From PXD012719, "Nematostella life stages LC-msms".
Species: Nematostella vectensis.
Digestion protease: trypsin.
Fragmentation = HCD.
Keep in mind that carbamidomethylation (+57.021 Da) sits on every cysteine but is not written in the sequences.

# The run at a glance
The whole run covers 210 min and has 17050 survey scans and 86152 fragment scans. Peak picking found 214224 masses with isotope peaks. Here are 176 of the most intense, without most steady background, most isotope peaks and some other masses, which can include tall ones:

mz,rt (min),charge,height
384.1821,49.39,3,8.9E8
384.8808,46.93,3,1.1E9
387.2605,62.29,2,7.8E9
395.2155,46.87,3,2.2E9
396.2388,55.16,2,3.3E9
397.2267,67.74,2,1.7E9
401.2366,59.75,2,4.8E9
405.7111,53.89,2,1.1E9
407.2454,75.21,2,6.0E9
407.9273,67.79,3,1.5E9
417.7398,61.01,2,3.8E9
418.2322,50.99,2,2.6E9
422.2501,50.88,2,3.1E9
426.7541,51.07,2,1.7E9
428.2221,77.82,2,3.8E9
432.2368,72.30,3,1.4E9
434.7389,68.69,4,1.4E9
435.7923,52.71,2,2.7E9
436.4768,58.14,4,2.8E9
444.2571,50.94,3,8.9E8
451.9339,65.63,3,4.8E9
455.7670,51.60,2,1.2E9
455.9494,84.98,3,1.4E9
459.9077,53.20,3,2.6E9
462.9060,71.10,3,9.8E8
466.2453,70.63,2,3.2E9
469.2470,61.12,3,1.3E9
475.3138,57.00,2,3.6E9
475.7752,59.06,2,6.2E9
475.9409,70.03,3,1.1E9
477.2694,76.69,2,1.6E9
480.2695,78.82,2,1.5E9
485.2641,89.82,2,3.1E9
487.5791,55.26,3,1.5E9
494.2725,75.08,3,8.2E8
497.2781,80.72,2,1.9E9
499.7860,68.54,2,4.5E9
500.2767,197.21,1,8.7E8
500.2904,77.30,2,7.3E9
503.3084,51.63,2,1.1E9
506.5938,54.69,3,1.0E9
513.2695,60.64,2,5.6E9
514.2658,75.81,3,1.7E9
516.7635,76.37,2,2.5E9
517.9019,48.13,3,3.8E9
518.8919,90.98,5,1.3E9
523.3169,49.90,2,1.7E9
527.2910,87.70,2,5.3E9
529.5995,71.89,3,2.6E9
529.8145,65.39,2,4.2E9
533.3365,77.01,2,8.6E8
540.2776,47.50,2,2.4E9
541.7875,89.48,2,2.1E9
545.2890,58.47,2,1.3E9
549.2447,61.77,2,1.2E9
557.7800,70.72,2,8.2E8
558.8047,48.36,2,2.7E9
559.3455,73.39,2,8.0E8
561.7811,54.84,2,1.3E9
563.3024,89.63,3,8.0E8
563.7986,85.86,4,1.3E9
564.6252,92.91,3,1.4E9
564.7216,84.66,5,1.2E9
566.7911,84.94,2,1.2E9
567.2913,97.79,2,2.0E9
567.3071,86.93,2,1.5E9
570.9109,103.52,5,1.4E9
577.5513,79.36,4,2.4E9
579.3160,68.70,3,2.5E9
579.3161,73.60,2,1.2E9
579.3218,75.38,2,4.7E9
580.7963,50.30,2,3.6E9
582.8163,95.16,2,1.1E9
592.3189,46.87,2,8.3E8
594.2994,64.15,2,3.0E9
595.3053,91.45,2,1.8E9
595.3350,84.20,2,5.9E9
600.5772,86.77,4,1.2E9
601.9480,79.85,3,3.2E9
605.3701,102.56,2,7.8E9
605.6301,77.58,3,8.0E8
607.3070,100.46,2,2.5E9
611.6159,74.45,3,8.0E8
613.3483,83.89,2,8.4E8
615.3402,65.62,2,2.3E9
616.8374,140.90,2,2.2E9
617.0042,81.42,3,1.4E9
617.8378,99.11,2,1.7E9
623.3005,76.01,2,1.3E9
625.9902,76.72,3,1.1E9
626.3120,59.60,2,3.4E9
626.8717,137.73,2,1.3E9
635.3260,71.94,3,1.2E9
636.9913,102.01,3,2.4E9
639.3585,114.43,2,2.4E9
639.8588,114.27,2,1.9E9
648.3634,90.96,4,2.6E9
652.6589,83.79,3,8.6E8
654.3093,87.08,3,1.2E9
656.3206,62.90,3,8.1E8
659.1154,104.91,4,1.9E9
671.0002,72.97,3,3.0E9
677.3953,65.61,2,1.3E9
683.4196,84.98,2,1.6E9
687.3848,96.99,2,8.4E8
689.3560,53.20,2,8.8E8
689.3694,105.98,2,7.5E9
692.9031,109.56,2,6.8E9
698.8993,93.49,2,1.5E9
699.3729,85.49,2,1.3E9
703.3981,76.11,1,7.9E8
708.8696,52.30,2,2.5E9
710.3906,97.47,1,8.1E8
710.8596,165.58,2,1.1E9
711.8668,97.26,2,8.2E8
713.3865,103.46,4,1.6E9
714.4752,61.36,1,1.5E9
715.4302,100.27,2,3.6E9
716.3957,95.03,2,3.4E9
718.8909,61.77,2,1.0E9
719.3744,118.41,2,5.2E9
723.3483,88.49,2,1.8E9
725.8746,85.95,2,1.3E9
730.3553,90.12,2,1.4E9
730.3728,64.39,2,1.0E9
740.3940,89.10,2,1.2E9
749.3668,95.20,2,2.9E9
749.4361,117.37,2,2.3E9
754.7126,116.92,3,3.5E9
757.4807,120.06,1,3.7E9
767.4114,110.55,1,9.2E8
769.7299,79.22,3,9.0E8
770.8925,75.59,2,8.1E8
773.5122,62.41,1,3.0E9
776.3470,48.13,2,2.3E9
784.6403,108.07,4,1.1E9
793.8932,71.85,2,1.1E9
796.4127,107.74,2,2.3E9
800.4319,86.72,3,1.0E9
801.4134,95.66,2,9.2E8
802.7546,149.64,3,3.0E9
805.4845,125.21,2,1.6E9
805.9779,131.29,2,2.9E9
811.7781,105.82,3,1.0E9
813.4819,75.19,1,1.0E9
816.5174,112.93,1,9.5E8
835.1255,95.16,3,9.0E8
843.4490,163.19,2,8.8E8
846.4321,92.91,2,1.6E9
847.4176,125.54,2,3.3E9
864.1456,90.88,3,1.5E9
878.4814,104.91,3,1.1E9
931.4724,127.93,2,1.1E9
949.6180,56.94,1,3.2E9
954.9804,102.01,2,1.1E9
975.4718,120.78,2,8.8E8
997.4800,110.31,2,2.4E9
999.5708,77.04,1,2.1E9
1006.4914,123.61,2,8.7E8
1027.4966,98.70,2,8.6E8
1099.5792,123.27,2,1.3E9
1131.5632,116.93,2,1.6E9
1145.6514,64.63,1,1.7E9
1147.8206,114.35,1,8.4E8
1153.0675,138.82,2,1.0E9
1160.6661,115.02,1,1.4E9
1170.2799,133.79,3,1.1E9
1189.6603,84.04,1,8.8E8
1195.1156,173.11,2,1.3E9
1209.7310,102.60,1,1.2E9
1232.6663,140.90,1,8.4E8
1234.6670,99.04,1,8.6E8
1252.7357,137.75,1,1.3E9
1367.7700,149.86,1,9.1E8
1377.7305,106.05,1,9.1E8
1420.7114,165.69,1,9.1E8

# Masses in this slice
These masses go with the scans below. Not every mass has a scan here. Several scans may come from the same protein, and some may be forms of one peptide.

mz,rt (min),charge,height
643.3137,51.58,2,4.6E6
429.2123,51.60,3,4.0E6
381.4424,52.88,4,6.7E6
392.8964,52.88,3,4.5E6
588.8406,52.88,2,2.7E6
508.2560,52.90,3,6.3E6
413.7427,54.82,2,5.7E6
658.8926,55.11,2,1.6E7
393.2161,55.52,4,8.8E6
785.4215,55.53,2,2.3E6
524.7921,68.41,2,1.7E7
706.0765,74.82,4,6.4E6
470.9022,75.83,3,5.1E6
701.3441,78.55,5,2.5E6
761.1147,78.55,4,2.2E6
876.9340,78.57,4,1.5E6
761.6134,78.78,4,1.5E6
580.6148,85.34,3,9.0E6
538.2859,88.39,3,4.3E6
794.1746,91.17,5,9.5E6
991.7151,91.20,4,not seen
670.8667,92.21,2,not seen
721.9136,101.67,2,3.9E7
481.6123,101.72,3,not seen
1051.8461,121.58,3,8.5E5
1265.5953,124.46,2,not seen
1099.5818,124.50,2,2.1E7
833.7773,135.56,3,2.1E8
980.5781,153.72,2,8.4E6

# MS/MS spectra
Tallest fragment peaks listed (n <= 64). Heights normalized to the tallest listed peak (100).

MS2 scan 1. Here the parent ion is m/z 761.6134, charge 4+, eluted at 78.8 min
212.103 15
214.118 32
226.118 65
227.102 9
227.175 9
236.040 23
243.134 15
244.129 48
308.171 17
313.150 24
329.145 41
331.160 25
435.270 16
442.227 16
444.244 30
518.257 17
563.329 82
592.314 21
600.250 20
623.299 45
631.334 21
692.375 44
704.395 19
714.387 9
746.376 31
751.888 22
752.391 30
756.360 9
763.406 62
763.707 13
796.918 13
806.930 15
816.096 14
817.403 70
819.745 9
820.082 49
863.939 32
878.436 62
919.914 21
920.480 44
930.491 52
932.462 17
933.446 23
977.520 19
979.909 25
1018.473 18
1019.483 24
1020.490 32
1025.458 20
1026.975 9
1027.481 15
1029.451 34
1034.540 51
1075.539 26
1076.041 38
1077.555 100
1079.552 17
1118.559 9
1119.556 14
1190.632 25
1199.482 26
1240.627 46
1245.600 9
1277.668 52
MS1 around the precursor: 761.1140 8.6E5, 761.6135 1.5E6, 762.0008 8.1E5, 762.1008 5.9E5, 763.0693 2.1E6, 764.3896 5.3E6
Candidate peptides:
* LEENHKSDMDPEKVDAPNLDAEGAFIR via the M+3 peak [strong, 85%]
* anything else [very weak, 15%]
Source protein: Three-domain arginine kinase (I0FXI8)
Peak assignments:
- y3+, 435.270
- y5+, 563.329
- y6+, 692.375
- y7+, 763.406
- y8+, 878.436
- y25+++, 933.446
- b2+, 243.134
- b10+, 1199.482
- b10++, 600.250
- b16++, 919.914
- b18++, 1025.458
- y7-NH3+, 746.376
- y16-H2O++, 863.939
- precursor-H2O++++, 756.360
- KSD-H2O internal, 313.150
- AEGA internal, 329.145
- KSD internal, 331.160

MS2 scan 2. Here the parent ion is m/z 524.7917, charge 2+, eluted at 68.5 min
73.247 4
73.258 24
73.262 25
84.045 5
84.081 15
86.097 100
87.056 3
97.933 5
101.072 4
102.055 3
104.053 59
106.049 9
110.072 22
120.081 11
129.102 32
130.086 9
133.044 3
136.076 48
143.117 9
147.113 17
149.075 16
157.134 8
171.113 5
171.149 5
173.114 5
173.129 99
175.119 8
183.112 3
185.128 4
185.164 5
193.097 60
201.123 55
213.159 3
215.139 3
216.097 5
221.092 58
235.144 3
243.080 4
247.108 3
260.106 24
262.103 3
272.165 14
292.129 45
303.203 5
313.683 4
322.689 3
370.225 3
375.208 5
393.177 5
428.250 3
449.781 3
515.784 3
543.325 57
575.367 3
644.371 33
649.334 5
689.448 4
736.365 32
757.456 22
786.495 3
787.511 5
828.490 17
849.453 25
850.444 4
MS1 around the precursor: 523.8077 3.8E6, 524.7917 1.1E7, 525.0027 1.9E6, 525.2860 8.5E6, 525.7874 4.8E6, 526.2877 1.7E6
Candidate peptides:
* GYALTPGLTR [very strong, 99%]
Source protein: Three-domain arginine kinase (I0FXI8)
Peak assignments:
- y1+, 175.119
- y5+, 543.325
- y5++, 272.165
- y6+, 644.371
- y6++, 322.689
- y7+, 757.456
- y8+, 828.490
- b2+, 221.092
- b3+, 292.129
- y6-H2O++, 313.683
- y7-H2O++, 370.225
- a2+, 193.097
- precursor-H2O++, 515.784
- GL-CO internal, 143.117
- AL-CO internal, 157.134
- GL internal, 171.113
- AL internal, 185.128
- LT internal, 215.139
- imm L/I, 86.097
- imm Y, 136.076

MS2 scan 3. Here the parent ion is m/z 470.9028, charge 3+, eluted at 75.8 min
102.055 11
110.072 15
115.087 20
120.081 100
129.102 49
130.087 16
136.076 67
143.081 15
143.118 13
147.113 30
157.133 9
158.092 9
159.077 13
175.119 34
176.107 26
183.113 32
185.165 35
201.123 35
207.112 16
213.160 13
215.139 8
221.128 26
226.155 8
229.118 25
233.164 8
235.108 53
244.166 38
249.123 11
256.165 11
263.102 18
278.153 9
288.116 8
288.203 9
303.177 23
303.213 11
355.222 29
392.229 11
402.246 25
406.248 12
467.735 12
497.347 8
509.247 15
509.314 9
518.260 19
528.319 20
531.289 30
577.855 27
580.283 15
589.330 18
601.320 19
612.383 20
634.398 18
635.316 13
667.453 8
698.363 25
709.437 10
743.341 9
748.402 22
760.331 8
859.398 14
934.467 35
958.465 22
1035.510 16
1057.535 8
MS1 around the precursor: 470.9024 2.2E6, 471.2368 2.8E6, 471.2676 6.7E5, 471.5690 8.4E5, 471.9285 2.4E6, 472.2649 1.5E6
Candidate peptides:
* LDFTGELNDKMK [very strong, 99%]
Source protein: Aminopeptidase (NEMVEDRAFT_v1g240852, A7RUV9)
Peak assignments:
- y1+, 147.113
- y2+, 278.153
- y3+, 406.248
- y5+, 635.316
- y6+, 748.402
- y8+, 934.467
- y8++, 467.735
- y9+, 1035.510
- y9++, 518.260
- b2+, 229.118
- y1-H2O+, 129.102
- y1-NH3+, 130.087
- a2+, 201.123
- TGE internal, 288.116
- imm E, 102.055
- imm F, 120.081

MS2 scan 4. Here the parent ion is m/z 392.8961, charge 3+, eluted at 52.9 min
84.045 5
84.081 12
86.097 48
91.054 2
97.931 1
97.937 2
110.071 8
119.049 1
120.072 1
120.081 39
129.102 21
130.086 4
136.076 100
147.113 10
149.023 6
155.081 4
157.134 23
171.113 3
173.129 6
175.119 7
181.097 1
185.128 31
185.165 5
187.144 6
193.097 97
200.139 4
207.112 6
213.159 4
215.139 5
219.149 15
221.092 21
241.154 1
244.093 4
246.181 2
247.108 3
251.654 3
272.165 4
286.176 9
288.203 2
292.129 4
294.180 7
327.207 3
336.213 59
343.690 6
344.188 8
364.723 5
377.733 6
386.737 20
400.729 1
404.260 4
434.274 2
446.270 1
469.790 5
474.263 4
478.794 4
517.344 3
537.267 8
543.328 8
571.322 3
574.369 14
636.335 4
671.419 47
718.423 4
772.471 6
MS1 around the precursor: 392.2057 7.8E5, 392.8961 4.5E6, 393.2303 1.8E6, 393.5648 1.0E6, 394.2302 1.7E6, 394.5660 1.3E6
Against scan 2, the neutral mass is about 128.10 Da heavier. The peaks in common include that scan's b2+ and b3+. Shifted by that mass, divided by the ion's charge: that scan's y5+ to 671.419 (y6+ here), y5++ to 336.213 (y6++ here), y6+ to 772.471 (y7+ here), y6++ to 386.737 (y7++ here).
Candidate peptides:
* GYALTPGLTRK [very strong, 99%]
Source protein: Three-domain arginine kinase (I0FXI8)
Peak assignments:
- y1+, 147.113
- y3+, 404.260
- y4+, 517.344
- y5+, 574.369
- y6+, 671.419
- y6++, 336.213
- y7+, 772.471
- y7++, 386.737
- y9++, 478.794
- b2+, 221.092
- b3+, 292.129
- y1-H2O+, 129.102
- y1-NH3+, 130.086
- y6-H2O++, 327.207
- y7-H2O++, 377.733
- y8-H2O++, 434.274
- y9-H2O++, 469.790
- a2+, 193.097
- PG internal, 155.081
- AL-CO internal, 157.134
- GL internal, 171.113
- AL internal, 185.128
- LT-CO internal, 187.144
- LT internal, 215.139
- ALT internal, 286.176
- imm K-NH3, 84.081
- imm L/I, 86.097
- imm Y, 136.076

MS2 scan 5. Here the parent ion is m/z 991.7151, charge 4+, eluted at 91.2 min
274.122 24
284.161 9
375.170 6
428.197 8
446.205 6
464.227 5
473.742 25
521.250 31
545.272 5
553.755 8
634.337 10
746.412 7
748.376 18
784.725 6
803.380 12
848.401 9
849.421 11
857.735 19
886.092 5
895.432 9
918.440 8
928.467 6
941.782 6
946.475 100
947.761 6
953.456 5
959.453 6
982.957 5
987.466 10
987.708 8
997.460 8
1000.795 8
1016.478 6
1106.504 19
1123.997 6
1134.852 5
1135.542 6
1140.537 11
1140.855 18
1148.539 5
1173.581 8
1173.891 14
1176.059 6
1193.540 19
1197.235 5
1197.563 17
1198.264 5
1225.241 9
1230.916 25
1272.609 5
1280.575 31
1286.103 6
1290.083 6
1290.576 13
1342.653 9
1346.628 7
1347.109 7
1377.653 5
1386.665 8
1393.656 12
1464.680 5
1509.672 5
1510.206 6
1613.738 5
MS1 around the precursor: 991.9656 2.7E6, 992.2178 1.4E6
Candidate peptides:
* LCTAVNEIDKQLGFQHTEEHGYLSSCPTNLGTGMR [very strong, 99%]
Source protein: Three-domain arginine kinase (I0FXI8)
Peak assignments:
- y4+, 464.227
- y5+, 521.250
- y6+, 634.337
- y7+, 748.376
- y8+, 849.421
- y9+, 946.475
- y9++, 473.742
- y10+, 1106.504
- y10++, 553.755
- y11+, 1193.540
- y12+, 1280.575
- y13+, 1393.656
- y15+, 1613.738
- y20++, 1123.997
- y23++, 1290.083
- y24++, 1346.628
- y30+++, 1140.537
- y32+++, 1197.235
- y33+++, 1230.916
- b2+, 274.122
- b3+, 375.170
- b4+, 446.205
- b5+, 545.272
- b9+, 1016.478
- b11+, 1272.609
- b20++, 1176.059
- b21+++, 803.380
- b22++, 1286.103
- b22+++, 857.735
- b23++, 1342.653
- b23+++, 895.432
- b25+++, 953.456
- b26++, 1509.672
- b30+++, 1148.539
- y9-H2O+, 928.467
- b4-H2O+, 428.197
- b24-NH3++, 1377.653
- precursor-NH3++++, 987.466
- y32+++ isotope, 1197.563
- y23++ isotope, 1290.576

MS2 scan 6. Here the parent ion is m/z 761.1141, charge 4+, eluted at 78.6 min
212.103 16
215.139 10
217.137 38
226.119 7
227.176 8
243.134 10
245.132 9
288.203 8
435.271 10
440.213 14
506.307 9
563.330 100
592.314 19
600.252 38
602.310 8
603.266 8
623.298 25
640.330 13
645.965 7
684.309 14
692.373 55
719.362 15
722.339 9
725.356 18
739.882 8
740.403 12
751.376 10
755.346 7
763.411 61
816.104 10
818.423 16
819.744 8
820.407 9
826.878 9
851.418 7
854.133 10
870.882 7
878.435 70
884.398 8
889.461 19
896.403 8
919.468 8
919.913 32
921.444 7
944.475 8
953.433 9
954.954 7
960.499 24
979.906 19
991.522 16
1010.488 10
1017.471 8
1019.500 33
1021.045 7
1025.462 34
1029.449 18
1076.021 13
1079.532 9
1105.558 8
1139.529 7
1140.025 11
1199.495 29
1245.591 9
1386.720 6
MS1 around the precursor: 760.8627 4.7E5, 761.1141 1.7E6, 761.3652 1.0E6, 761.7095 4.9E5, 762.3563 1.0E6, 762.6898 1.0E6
Candidate peptides:
* LEENHKSDMDPEKVDAPNLDAEGAFIR via the M+1 peak [very strong, 99%]
Source protein: Three-domain arginine kinase (I0FXI8)
Peak assignments:
- y2+, 288.203
- y3+, 435.271
- y4+, 506.307
- y5+, 563.330
- y6+, 692.373
- y7+, 763.411
- y8+, 878.435
- y9+, 991.522
- y10+, 1105.558
- b2+, 243.134
- b6+, 751.376
- b8+, 953.433
- b10+, 1199.495
- b10++, 600.252
- b14++, 826.878
- b15++, 884.398
- b16++, 919.913
- b17+++, 645.965
- b18++, 1025.462
- b20++, 1139.529
- a2+, 215.139
- PN internal, 212.103
- PNLD internal, 440.213
- PEKVDA internal, 640.330
- b20++ isotope, 1140.025

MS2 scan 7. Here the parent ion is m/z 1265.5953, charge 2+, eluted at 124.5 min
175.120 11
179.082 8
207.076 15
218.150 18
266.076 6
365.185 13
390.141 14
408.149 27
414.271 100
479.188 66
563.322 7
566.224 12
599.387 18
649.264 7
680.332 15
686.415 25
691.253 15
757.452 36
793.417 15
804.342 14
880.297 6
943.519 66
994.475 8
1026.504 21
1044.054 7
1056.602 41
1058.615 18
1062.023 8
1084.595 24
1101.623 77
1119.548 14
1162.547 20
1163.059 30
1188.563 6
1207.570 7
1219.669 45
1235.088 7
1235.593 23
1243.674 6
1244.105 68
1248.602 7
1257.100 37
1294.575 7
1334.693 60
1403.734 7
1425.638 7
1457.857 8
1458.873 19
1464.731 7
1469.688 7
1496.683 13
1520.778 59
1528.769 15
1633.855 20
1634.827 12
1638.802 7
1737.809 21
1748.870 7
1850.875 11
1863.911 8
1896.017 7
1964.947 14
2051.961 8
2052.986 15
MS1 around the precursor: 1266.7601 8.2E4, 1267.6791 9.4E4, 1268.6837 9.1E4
Candidate peptides:
* (+43.01)-YSNASTDDLWDYLGEASGKPVAK [strong, 85%]
* anything else [very weak, 15%]
Source protein: Aminopeptidase (NEMVEDRAFT_v1g240852, A7RUV9)
Peak assignments:
- y2+, 218.150
- y4+, 414.271
- y6+, 599.387
- y7+, 686.415
- y8+, 757.452
- y10+, 943.519
- y11+, 1056.602
- y12+, 1219.669
- y13+, 1334.693
- y14+, 1520.778
- y15+, 1633.855
- y16+, 1748.870
- y17+, 1863.911
- y18+, 1964.947
- y19+, 2051.961
- y19++, 1026.504
- y20++, 1062.023
- y22++, 1162.547
- b1+, 207.076
- b3+, 408.149
- b4+, 479.188
- b5+, 566.224
- b3-H2O+, 390.141
- b6-H2O+, 649.264
- b8-NH3+, 880.297
- a1+, 179.082

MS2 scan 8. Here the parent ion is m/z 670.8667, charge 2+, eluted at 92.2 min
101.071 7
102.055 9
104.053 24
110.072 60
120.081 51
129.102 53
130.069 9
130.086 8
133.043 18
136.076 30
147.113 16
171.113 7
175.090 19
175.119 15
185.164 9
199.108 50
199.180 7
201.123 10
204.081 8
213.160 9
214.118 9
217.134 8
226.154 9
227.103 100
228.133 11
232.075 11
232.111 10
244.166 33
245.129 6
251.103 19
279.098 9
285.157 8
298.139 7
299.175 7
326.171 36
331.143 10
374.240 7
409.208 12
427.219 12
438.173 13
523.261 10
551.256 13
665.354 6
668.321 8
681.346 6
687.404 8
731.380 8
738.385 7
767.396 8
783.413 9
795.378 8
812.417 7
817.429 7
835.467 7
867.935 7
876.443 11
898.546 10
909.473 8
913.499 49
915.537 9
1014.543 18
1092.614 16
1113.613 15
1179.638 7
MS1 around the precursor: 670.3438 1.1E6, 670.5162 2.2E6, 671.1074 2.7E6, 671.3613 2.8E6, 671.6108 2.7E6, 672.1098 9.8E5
Candidate peptides:
* DYFGIKYPLPK [strong, 90%]
Source protein: Aminopeptidase (NEMVEDRAFT_v1g240852, A7RUV9)
Peak assignments:
- y1+, 147.113
- y2+, 244.166
- b2+, 279.098
- y1-H2O+, 129.102
- y1-NH3+, 130.086
- y2-H2O+, 226.154
- y8-NH3+, 898.546
- a2+, 251.103
- imm F, 120.081
- imm Y, 136.076

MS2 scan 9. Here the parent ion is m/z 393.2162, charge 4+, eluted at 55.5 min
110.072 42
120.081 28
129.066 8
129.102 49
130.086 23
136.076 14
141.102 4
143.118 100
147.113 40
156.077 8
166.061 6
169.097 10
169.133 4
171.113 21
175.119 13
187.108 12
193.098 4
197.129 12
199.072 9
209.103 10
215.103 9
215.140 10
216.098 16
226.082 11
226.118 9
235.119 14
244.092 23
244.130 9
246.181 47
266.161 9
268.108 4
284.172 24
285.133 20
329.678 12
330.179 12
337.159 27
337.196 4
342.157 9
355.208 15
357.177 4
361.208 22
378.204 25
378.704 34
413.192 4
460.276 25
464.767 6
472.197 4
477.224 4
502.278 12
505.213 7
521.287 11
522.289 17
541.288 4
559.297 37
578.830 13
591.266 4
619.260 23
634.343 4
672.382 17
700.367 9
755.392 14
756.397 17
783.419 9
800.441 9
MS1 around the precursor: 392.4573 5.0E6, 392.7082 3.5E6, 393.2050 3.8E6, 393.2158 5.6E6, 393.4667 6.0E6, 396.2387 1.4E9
Candidate peptides:
* AVNEIDKQLGFAHK [very strong, 99%]
Source protein: Three-domain arginine kinase (I0FXI8)
Peak assignments:
- y1+, 147.113
- y2+, 284.172
- y3+, 355.208
- y4+, 502.278
- y5+, 559.297
- y6+, 672.382
- y7+, 800.441
- y8++, 464.767
- y9++, 522.289
- y10++, 578.830
- y12++, 700.367
- b2+, 171.113
- y1-H2O+, 129.102
- y1-NH3+, 130.086
- y2-H2O+, 266.161
- y3-H2O+, 337.196
- y7-NH3+, 783.419
- y11-H2O++, 634.343
- a2+, 143.118
- AH internal, 209.103
- NE-CO internal, 216.098
- NE-H2O internal, 226.082
- NE internal, 244.092
- DK internal, 244.130
- NEI internal, 357.177
- GFAH internal, 413.192
- imm H, 110.072
- imm F, 120.081

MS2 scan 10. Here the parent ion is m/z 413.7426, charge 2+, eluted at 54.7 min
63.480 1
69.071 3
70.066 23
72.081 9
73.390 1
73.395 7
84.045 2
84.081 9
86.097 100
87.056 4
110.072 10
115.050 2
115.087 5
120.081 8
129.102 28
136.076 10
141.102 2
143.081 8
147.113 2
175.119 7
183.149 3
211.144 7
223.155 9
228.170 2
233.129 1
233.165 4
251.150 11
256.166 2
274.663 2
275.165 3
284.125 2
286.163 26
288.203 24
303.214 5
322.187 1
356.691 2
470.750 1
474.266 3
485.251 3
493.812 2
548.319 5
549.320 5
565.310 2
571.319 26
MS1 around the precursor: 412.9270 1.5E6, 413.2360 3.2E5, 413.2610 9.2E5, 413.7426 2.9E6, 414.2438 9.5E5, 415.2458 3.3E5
Candidate peptides:
* AAIPADLR [very strong, 98%]
Source protein: Aminopeptidase (NEMVEDRAFT_v1g240852, A7RUV9)
Peak assignments:
- y1+, 175.119
- y2+, 288.203
- y4+, 474.266
- y5+, 571.319
- y5++, 286.163
- b2+, 143.081
- b3+, 256.166
- a2+, 115.087
- a3+, 228.170
- IP-CO internal, 183.149
- IP internal, 211.144
- PAD internal, 284.125
- imm P, 70.066
- imm L/I, 86.097

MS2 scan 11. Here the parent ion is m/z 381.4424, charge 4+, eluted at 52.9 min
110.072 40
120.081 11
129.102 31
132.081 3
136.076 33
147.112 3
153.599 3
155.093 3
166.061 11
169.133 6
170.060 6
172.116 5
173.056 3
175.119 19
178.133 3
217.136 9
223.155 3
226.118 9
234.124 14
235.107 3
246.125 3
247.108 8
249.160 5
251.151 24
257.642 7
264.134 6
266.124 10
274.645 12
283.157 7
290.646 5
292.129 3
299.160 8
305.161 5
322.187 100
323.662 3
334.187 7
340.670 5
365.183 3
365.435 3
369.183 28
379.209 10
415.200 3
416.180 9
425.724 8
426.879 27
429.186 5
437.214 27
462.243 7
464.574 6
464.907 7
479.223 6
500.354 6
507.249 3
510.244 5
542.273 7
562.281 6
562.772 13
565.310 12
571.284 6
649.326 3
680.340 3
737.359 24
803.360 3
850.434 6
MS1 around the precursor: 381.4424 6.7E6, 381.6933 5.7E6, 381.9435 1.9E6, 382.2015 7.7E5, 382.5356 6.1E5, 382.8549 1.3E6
Candidate peptides:
* MLHQYIGDKDFR [very strong, 99%]
Source protein: Aminopeptidase (NEMVEDRAFT_v1g240852, A7RUV9)
Peak assignments:
- y1+, 175.119
- y2+, 322.187
- y3+, 437.214
- y4+, 565.310
- y4++, 283.157
- y5+, 680.340
- y5++, 340.670
- y6+, 737.359
- y6++, 369.183
- y7+, 850.434
- y7++, 425.724
- y8++, 507.249
- y9++, 571.284
- y10+++, 426.879
- y11+++, 464.574
- b4+, 510.244
- y2-NH3+, 305.161
- y4-NH3++, 274.645
- y9-H2O++, 562.281
- y9-NH3++, 562.772
- a2+, 217.136
- GD internal, 173.056
- LH-CO internal, 223.155
- LH internal, 251.151
- QY-CO internal, 264.134
- HQ internal, 266.124
- QY internal, 292.129
- LHQ internal, 379.209
- GDKD internal, 416.180
- HQY internal, 429.186
- LHQY internal, 542.273
- imm H, 110.072
- imm F, 120.081
- imm Y, 136.076
- y11+++ isotope, 464.907

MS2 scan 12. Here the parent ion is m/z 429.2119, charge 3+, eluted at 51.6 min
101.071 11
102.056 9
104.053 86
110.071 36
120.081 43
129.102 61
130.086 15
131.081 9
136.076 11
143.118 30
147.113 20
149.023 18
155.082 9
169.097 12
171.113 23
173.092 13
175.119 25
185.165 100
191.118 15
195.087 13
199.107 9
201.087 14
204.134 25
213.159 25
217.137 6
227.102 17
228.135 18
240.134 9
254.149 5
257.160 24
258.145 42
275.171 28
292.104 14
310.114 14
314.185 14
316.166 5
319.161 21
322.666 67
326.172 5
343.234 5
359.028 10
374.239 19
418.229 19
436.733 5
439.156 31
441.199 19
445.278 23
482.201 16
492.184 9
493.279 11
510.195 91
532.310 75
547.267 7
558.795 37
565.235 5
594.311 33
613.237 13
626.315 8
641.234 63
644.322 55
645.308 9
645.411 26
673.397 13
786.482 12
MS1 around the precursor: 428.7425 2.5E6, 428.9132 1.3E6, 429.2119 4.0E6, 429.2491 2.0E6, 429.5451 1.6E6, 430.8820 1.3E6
Candidate peptides:
* HGDEAMLSAVQK [very strong, 99%]
Source protein: Aminopeptidase (NEMVEDRAFT_v1g240852, A7RUV9)
Peak assignments:
- y1+, 147.113
- y2+, 275.171
- y3+, 374.239
- y4+, 445.278
- y5+, 532.310
- b2+, 195.087
- b3+, 310.114
- b4+, 439.156
- b5+, 510.195
- b6+, 641.234
- y1-H2O+, 129.102
- y1-NH3+, 130.086
- y2-H2O+, 257.160
- y2-NH3+, 258.145
- b3-H2O+, 292.104
- b5-H2O+, 492.184
- a5+, 482.201
- a6+, 613.237
- AML internal, 316.166
- imm Q, 101.071
- imm E, 102.056
- imm M, 104.053
- imm H, 110.071

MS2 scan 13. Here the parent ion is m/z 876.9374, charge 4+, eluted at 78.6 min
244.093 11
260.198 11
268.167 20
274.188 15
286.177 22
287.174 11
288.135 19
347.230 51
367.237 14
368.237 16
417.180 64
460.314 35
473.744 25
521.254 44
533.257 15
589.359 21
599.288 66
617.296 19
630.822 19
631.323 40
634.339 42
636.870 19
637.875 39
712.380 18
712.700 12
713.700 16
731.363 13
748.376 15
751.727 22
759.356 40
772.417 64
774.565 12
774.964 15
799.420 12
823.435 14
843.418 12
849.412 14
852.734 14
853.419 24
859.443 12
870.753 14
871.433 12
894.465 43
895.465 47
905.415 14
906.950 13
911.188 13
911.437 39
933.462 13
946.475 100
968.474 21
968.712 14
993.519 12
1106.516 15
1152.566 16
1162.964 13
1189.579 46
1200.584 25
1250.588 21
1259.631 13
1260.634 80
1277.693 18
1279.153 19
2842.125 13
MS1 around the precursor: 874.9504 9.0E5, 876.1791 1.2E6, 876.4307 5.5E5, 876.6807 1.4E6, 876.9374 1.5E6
Candidate peptides:
* AVNEIDKQLGFAHKETHGYLSGCPTNLGTGMR via the M+3 peak [strong, 85%]
* anything else [very weak, 15%]
Source protein: Three-domain arginine kinase (I0FXI8)
Peak assignments:
- y5+, 521.254
- y6+, 634.339
- y7+, 748.376
- y8+, 849.412
- y9+, 946.475
- y9++, 473.744
- y10+, 1106.516
- y12+, 1250.588
- y17++, 911.437
- b13++, 712.380
- b19+++, 713.700
- b22+++, 799.420
- b23+++, 852.734
- y6-NH3+, 617.296
- y7-NH3+, 731.363
- b9-H2O+, 993.519
- b22-H2O++, 1189.579

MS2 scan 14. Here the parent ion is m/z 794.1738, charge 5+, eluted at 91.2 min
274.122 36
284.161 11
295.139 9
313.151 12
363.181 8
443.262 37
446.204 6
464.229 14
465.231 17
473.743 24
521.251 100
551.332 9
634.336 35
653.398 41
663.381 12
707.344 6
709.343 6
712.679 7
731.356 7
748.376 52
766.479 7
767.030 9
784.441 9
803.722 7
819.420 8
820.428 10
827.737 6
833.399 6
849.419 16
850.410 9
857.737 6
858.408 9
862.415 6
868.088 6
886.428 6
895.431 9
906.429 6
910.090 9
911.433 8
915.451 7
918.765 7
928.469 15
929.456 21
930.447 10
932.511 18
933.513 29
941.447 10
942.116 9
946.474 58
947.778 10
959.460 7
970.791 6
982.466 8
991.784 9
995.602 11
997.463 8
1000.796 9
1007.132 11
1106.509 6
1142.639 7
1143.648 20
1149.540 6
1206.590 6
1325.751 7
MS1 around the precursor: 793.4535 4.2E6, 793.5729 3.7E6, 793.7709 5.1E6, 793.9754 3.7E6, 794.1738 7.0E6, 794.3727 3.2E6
Candidate peptides:
* LCTAVNEIDKQLGFQHTEEHGYLSSCPTNLGTGMR via the M+3 peak [moderate, 80%]
* LCTAVN(+0.98)EIDKQLGFQHTEEHGYLSSCPTNLGTGMR via the M+2 peak [very weak, 5%]
* anything else [very weak, 15%]
The extra dalton could be deamidation or an isotope peak.
Source protein: Three-domain arginine kinase (I0FXI8)
Peak assignments (top candidate):
- y3+, 363.181
- y4+, 464.229
- y5+, 521.251
- y6+, 634.336
- y7+, 748.376
- y8+, 849.419
- y9+, 946.474
- y9++, 473.743
- y10+, 1106.509
- b2+, 274.122
- b4+, 446.204
- b22+++, 857.737
- b23+++, 895.431
- y7-NH3+, 731.356
- y9-H2O+, 928.469
- y9-NH3+, 929.456
- y9-NH3++, 465.231
- PTN-H2O internal, 295.139
- PTN internal, 313.151

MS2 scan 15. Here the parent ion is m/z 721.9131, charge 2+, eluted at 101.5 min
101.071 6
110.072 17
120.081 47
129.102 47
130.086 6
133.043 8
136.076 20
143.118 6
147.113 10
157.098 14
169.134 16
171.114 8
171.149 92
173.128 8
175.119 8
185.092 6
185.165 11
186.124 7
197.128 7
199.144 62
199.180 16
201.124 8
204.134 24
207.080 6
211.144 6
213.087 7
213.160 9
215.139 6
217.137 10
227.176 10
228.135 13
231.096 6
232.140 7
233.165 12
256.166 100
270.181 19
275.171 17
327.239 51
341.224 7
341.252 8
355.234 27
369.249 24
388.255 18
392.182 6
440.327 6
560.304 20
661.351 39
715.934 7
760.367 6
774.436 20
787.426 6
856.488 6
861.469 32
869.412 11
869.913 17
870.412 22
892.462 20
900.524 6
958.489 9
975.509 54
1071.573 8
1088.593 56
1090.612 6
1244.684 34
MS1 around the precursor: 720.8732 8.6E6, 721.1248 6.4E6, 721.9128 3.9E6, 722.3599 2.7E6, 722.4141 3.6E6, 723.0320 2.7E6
Candidate peptides:
* VVGVLNSLTGDLAGK [very strong, 99%]
Source protein: Three-domain arginine kinase (I0FXI8)
Peak assignments:
- y1+, 147.113
- y2+, 204.134
- y3+, 275.171
- y4+, 388.255
- y6+, 560.304
- y7+, 661.351
- y8+, 774.436
- y9+, 861.469
- y10+, 975.509
- y11+, 1088.593
- y13+, 1244.684
- b2+, 199.144
- b3+, 256.166
- b4+, 355.234
- y1-H2O+, 129.102
- y1-NH3+, 130.086
- y2-H2O+, 186.124
- y10-NH3+, 958.489
- y11-NH3+, 1071.573
- a2+, 171.149
- a4+, 327.239
- VG internal, 157.098
- SL-CO internal, 173.128
- VL-CO internal, 185.165
- LT-H2O internal, 197.128
- SL internal, 201.124
- VL internal, 213.160
- LT internal, 215.139
- LN internal, 228.135
- GVL internal, 270.181
- VGVL internal, 369.249

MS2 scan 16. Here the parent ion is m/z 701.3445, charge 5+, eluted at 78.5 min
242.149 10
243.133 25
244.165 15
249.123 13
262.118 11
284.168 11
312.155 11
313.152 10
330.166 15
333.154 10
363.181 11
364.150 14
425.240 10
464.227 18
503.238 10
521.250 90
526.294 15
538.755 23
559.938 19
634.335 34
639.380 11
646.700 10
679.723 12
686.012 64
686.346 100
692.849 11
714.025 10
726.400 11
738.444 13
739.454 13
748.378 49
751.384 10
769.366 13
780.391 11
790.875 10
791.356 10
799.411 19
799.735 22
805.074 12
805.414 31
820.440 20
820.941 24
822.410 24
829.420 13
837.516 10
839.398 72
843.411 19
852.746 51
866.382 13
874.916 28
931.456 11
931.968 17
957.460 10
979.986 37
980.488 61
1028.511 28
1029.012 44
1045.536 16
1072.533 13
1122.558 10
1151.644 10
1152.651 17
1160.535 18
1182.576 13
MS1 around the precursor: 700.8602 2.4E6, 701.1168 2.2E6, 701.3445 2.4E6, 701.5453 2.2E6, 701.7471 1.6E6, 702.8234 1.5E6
Candidate peptides:
* AVNEIDKQLGFAHKETHGYLSGCPTNLGTGMR via the M+1 peak [moderate, 65%]
* AVN(+0.98)EIDKQLGFAHKETHGYLSGCPTNLGTGMR [very weak, 20%]
* anything else [very weak, 15%]
The extra dalton could be deamidation or an isotope peak.
Source protein: Three-domain arginine kinase (I0FXI8)
Peak assignments (top candidate):
- y3+, 363.181
- y4+, 464.227
- y5+, 521.250
- y6+, 634.335
- y7+, 748.378
- b20+++, 751.384
- b21+++, 780.391
- b22+++, 799.411
- b23+++, 852.746
- y5-H2O+, 503.238
- b18-NH3++, 979.986
- PTN internal, 313.152
- b18-NH3++ isotope, 980.488

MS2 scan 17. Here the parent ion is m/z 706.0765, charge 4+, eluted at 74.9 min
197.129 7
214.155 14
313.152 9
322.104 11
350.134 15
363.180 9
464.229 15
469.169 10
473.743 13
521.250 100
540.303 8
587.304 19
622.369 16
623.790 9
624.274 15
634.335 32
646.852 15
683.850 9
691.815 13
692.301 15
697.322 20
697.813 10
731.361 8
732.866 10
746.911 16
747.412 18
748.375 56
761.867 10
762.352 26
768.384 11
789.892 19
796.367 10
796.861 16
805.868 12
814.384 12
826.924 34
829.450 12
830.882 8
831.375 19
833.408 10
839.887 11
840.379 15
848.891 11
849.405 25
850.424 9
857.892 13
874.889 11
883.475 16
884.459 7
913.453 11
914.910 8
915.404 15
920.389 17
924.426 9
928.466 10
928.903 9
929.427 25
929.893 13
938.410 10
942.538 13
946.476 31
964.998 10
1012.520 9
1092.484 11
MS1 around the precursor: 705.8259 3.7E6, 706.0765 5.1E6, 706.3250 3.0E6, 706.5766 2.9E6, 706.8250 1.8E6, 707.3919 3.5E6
Candidate peptides:
* QLGFQHTEEHGYLSSCPTNLGTGMR via the M+1 peak [strong, 90%]
Source protein: Three-domain arginine kinase (I0FXI8)
Peak assignments:
- y3+, 363.180
- y4+, 464.229
- y5+, 521.250
- y6+, 634.335
- y7+, 748.375
- y9+, 946.476
- y9++, 473.743
- b14++, 814.384
- b15++, 857.892
- y9-H2O+, 928.466
- b8-NH3+, 924.426
- b11-H2O++, 623.790
- b11-NH3++, 624.274
- b13-NH3++, 762.352
- b14-NH3++, 805.868
- b15-H2O++, 848.891
- b16-H2O++, 928.903
- a2+, 214.155
- PTN internal, 313.152

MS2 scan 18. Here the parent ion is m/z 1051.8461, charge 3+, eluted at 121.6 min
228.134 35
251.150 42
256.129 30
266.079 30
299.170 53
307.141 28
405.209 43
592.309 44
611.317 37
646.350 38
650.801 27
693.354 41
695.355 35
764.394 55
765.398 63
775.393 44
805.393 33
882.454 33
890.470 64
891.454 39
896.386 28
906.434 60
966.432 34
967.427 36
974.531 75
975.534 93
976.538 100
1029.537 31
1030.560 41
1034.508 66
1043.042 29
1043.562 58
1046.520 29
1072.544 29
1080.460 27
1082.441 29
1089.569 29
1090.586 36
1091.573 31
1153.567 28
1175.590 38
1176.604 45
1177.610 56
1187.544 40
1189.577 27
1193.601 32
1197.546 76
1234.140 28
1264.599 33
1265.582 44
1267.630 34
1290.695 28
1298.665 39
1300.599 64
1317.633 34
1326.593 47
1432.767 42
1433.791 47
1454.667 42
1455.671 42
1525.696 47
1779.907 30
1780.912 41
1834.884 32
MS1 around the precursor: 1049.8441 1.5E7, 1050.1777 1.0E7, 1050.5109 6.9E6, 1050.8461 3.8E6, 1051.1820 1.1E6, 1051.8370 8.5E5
Candidate peptides:
* KVTEENCYYLLTLAQEYQMEQLTER via the M+1 peak [strong, 90%]
Source protein: BTB domain-containing protein (NEMVEDRAFT_v1g248552, A7T1W2)
Peak assignments:
- y3+, 405.209
- y5+, 646.350
- y6+, 775.393
- y7+, 906.434
- y8+, 1034.508
- y9+, 1197.546
- y10+, 1326.593
- y11+, 1454.667
- y12+, 1525.696
- b10+, 1300.599
- b10++, 650.801
- b19++, 1189.577
- y15-H2O+, 1834.884
- b13-H2O++, 805.393
- y11+ isotope, 1455.671

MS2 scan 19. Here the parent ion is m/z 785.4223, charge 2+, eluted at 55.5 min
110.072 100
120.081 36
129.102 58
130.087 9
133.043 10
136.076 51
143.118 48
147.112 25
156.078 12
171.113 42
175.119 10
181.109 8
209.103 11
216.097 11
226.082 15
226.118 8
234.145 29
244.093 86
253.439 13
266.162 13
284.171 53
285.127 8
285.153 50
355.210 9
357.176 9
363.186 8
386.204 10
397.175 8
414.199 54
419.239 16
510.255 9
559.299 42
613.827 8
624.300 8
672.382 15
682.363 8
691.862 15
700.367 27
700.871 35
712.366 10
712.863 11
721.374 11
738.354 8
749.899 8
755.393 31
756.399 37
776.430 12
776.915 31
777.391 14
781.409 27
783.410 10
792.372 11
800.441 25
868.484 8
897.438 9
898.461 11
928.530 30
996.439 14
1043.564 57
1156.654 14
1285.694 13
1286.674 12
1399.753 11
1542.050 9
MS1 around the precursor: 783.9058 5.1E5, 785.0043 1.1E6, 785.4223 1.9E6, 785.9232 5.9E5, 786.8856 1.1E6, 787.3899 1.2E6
The same neutral mass as scan 9, in a different charge state and at about the same time. Shared peaks include that scan's b2+, y1+, y2+, y3+, y5+, y6+, y7+ and y12++.
Candidate peptides:
* AVNEIDKQLGFAHK [very strong, 99%]
Source protein: Three-domain arginine kinase (I0FXI8)
Peak assignments:
- y1+, 147.112
- y2+, 284.171
- y3+, 355.210
- y5+, 559.299
- y6+, 672.382
- y7+, 800.441
- y8+, 928.530
- y9+, 1043.564
- y10+, 1156.654
- y11+, 1285.694
- y12+, 1399.753
- y12++, 700.367
- y13++, 749.899
- b2+, 171.113
- b3+, 285.153
- b4+, 414.199
- b8+, 898.461
- b12+, 1286.674
- b13++, 712.366
- y1-H2O+, 129.102
- y1-NH3+, 130.087
- y2-H2O+, 266.162
- y7-NH3+, 783.410
- y12-NH3++, 691.862
- b4-NH3+, 397.175
- b5-NH3+, 510.255
- b6-H2O+, 624.300
- a2+, 143.118
- a4+, 386.204
- precursor-H2O++, 776.430
- precursor-NH3++, 776.915
- AH-CO internal, 181.109
- AH internal, 209.103
- NE-CO internal, 216.097
- NE-H2O internal, 226.082
- NE internal, 244.093
- NEI internal, 357.176
- imm H, 110.072
- imm F, 120.081
- y12++ isotope, 700.871
- b13++ isotope, 712.863

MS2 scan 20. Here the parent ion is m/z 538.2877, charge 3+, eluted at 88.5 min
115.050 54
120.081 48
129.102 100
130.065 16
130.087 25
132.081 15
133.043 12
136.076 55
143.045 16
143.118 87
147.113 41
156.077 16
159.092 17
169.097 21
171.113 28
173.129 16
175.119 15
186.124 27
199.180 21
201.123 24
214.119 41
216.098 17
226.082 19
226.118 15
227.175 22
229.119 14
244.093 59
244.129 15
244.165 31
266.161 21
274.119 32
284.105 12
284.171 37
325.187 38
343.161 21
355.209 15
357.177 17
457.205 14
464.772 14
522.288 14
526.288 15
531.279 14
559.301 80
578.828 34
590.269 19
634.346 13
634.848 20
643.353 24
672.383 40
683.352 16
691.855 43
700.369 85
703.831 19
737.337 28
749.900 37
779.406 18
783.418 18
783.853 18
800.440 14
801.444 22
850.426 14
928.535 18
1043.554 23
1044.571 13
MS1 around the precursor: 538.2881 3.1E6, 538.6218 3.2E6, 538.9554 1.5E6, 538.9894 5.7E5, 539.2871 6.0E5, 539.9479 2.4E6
Against scan 9, the neutral mass is about 43.01 Da heavier. Shared peaks include that scan's y3+, y5+, y6+, y7+, y8++, y9++, y10++ and y12++. Moved by the same mass: that scan's b2+ to 214.119.
Candidate peptides:
* (+43.01)-AVNEIDKQLGFAHK [strong, 85%]
* anything else [very weak, 15%]
Source protein: Three-domain arginine kinase (I0FXI8)
Peak assignments:
- y1+, 147.113
- y2+, 284.171
- y3+, 355.209
- y5+, 559.301
- y6+, 672.383
- y7+, 800.440
- y8+, 928.535
- y8++, 464.772
- y9+, 1043.554
- y9++, 522.288
- y10++, 578.828
- y11++, 643.353
- y12++, 700.369
- y13++, 749.900
- b1+, 115.050
- b2+, 214.119
- b4+, 457.205
- y1-H2O+, 129.102
- y1-NH3+, 130.087
- y2-H2O+, 266.161
- y7-NH3+, 783.418
- y11-H2O++, 634.346
- y12-NH3++, 691.855
- a2+, 186.124
- LG-CO internal, 143.118
- LG internal, 171.113
- ID-CO internal, 201.123
- NE-CO internal, 216.098
- NE-H2O internal, 226.082
- ID internal, 229.119
- NE internal, 244.093
- DK internal, 244.129
- VNE internal, 343.161
- NEI internal, 357.177
- imm F, 120.081
- y11-H2O++ isotope, 634.848

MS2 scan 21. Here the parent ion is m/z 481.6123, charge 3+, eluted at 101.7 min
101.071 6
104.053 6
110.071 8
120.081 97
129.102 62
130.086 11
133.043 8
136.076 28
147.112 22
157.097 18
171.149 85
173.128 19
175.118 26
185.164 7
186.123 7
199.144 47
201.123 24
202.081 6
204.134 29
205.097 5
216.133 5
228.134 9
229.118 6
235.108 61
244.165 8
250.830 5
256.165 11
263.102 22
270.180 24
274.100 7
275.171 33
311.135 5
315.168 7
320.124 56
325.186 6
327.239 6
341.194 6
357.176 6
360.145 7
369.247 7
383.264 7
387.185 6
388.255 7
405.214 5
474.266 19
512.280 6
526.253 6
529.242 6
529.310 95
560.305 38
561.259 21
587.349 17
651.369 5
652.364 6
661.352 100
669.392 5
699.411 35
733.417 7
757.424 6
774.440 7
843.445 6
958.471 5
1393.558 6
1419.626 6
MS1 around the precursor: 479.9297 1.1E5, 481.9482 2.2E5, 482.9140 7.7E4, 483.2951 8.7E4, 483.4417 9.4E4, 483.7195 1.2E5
The same neutral mass as scan 15, at another charge and at about the same time. The peaks in common include that scan's b3+, y1+, y2+, y3+, y4+, y6+, y7+ and y8+.
Candidate peptides:
* VVGVLNSLTGDLAGK [very strong, 99%]
Source protein: Three-domain arginine kinase (I0FXI8)
Peak assignments:
- y1+, 147.112
- y2+, 204.134
- y3+, 275.171
- y4+, 388.255
- y6+, 560.305
- y7+, 661.352
- y8+, 774.440
- b2+, 199.144
- b3+, 256.165
- b7+, 669.392
- y1-H2O+, 129.102
- y1-NH3+, 130.086
- y2-H2O+, 186.123
- b7-NH3+, 652.364
- a2+, 171.149
- GVL internal, 270.180
- LNS internal, 315.168
- GDLA internal, 357.176
- VGVL internal, 369.247
- LTGD internal, 387.185

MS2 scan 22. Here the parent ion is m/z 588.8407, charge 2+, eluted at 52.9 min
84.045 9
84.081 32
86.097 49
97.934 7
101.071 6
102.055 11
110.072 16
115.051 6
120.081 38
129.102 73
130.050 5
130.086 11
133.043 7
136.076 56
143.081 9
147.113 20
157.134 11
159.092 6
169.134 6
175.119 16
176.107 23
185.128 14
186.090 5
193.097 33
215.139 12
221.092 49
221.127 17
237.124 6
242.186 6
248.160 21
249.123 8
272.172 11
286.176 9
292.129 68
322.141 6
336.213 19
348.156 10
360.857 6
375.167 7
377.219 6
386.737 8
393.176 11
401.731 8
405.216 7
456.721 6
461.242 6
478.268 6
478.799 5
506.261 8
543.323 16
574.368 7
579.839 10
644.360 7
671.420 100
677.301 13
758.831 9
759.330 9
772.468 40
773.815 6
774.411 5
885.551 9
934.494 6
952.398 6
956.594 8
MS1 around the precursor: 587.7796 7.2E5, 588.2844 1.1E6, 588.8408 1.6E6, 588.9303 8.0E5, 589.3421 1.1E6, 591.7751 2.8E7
Same neutral mass as scan 4, in a different charge state and at about the same time. Recurring here: scan 4's b3+, y1+, y5+, y6+, y6++, y7+, y7++ and y9++.
Candidate peptides:
* GYALTPGLTRK [very strong, 99%]
Source protein: Three-domain arginine kinase (I0FXI8)
Peak assignments:
- y1+, 147.113
- y5+, 574.368
- y6+, 671.420
- y6++, 336.213
- y7+, 772.468
- y7++, 386.737
- y8+, 885.551
- y9+, 956.594
- y9++, 478.799
- b2+, 221.092
- b3+, 292.129
- b4+, 405.216
- b5+, 506.261
- y1-H2O+, 129.102
- y1-NH3+, 130.086
- a2+, 193.097
- a4+, 377.219
- a5+, 478.268
- precursor-H2O++, 579.839
- AL-CO internal, 157.134
- AL internal, 185.128
- LT internal, 215.139
- ALT internal, 286.176
- imm K-NH3, 84.081
- imm L/I, 86.097
- imm Y, 136.076

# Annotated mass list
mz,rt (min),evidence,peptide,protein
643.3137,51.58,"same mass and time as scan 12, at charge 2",HGDEAMLSAVQK,Aminopeptidase (A7RUV9)
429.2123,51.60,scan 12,HGDEAMLSAVQK,Aminopeptidase (A7RUV9)
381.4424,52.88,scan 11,MLHQYIGDKDFR,Aminopeptidase (A7RUV9)
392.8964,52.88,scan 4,GYALTPGLTRK,Three-domain arginine kinase (I0FXI8)
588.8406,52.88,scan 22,GYALTPGLTRK,Three-domain arginine kinase (I0FXI8)
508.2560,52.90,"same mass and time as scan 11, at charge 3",MLHQYIGDKDFR,Aminopeptidase (A7RUV9)
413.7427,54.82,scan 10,AAIPADLR,Aminopeptidase (A7RUV9)
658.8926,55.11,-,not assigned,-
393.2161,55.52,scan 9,AVNEIDKQLGFAHK,Three-domain arginine kinase (I0FXI8)
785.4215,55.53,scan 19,AVNEIDKQLGFAHK,Three-domain arginine kinase (I0FXI8)
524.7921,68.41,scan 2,GYALTPGLTR,Three-domain arginine kinase (I0FXI8)
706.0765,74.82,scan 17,QLGFQHTEEHGYLSSCPTNLGTGMR via the M+1 peak,Three-domain arginine kinase (I0FXI8)
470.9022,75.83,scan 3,LDFTGELNDKMK,Aminopeptidase (A7RUV9)
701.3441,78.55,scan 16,AVNEIDKQLGFAHKETHGYLSGCPTNLGTGMR via the M+1 peak (uncertain),Three-domain arginine kinase (I0FXI8)
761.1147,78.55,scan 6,LEENHKSDMDPEKVDAPNLDAEGAFIR via the M+1 peak,Three-domain arginine kinase (I0FXI8)
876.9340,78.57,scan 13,AVNEIDKQLGFAHKETHGYLSGCPTNLGTGMR via the M+3 peak,Three-domain arginine kinase (I0FXI8)
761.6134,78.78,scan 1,LEENHKSDMDPEKVDAPNLDAEGAFIR via the M+3 peak,Three-domain arginine kinase (I0FXI8)
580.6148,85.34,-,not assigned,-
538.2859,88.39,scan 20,(+43.01)-AVNEIDKQLGFAHK,Three-domain arginine kinase (I0FXI8)
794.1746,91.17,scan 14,LCTAVNEIDKQLGFQHTEEHGYLSSCPTNLGTGMR via the M+3 peak (uncertain),Three-domain arginine kinase (I0FXI8)
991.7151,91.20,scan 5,LCTAVNEIDKQLGFQHTEEHGYLSSCPTNLGTGMR,Three-domain arginine kinase (I0FXI8)
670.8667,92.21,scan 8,DYFGIKYPLPK,Aminopeptidase (A7RUV9)
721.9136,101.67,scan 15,VVGVLNSLTGDLAGK,Three-domain arginine kinase (I0FXI8)
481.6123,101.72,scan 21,VVGVLNSLTGDLAGK,Three-domain arginine kinase (I0FXI8)
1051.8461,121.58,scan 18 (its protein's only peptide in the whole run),KVTEENCYYLLTLAQEYQMEQLTER via the M+1 peak,BTB domain-containing protein (A7T1W2) (rests on one peptide)
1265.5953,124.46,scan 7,(+43.01)-YSNASTDDLWDYLGEASGKPVAK,Aminopeptidase (A7RUV9)
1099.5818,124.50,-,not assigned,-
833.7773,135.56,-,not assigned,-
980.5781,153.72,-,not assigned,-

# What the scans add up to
- Scans 1, 2, 4, 5, 6, 9, 13, 14, 15, 16, 17, 19, 20, 21 and 22: 8 peptides of Three-domain arginine kinase (I0FXI8). These scans cover residues 618-652, 819-845, 857-867, 876-890 and 973-1004 of its 1081 residues.
- Scans 3, 7, 8, 10, 11 and 12: 6 peptides of Aminopeptidase (NEMVEDRAFT_v1g240852, A7RUV9). These scans cover residues 102-113, 249-259, 399-410, 422-444, 688-695 and 705-716 of its 864 residues.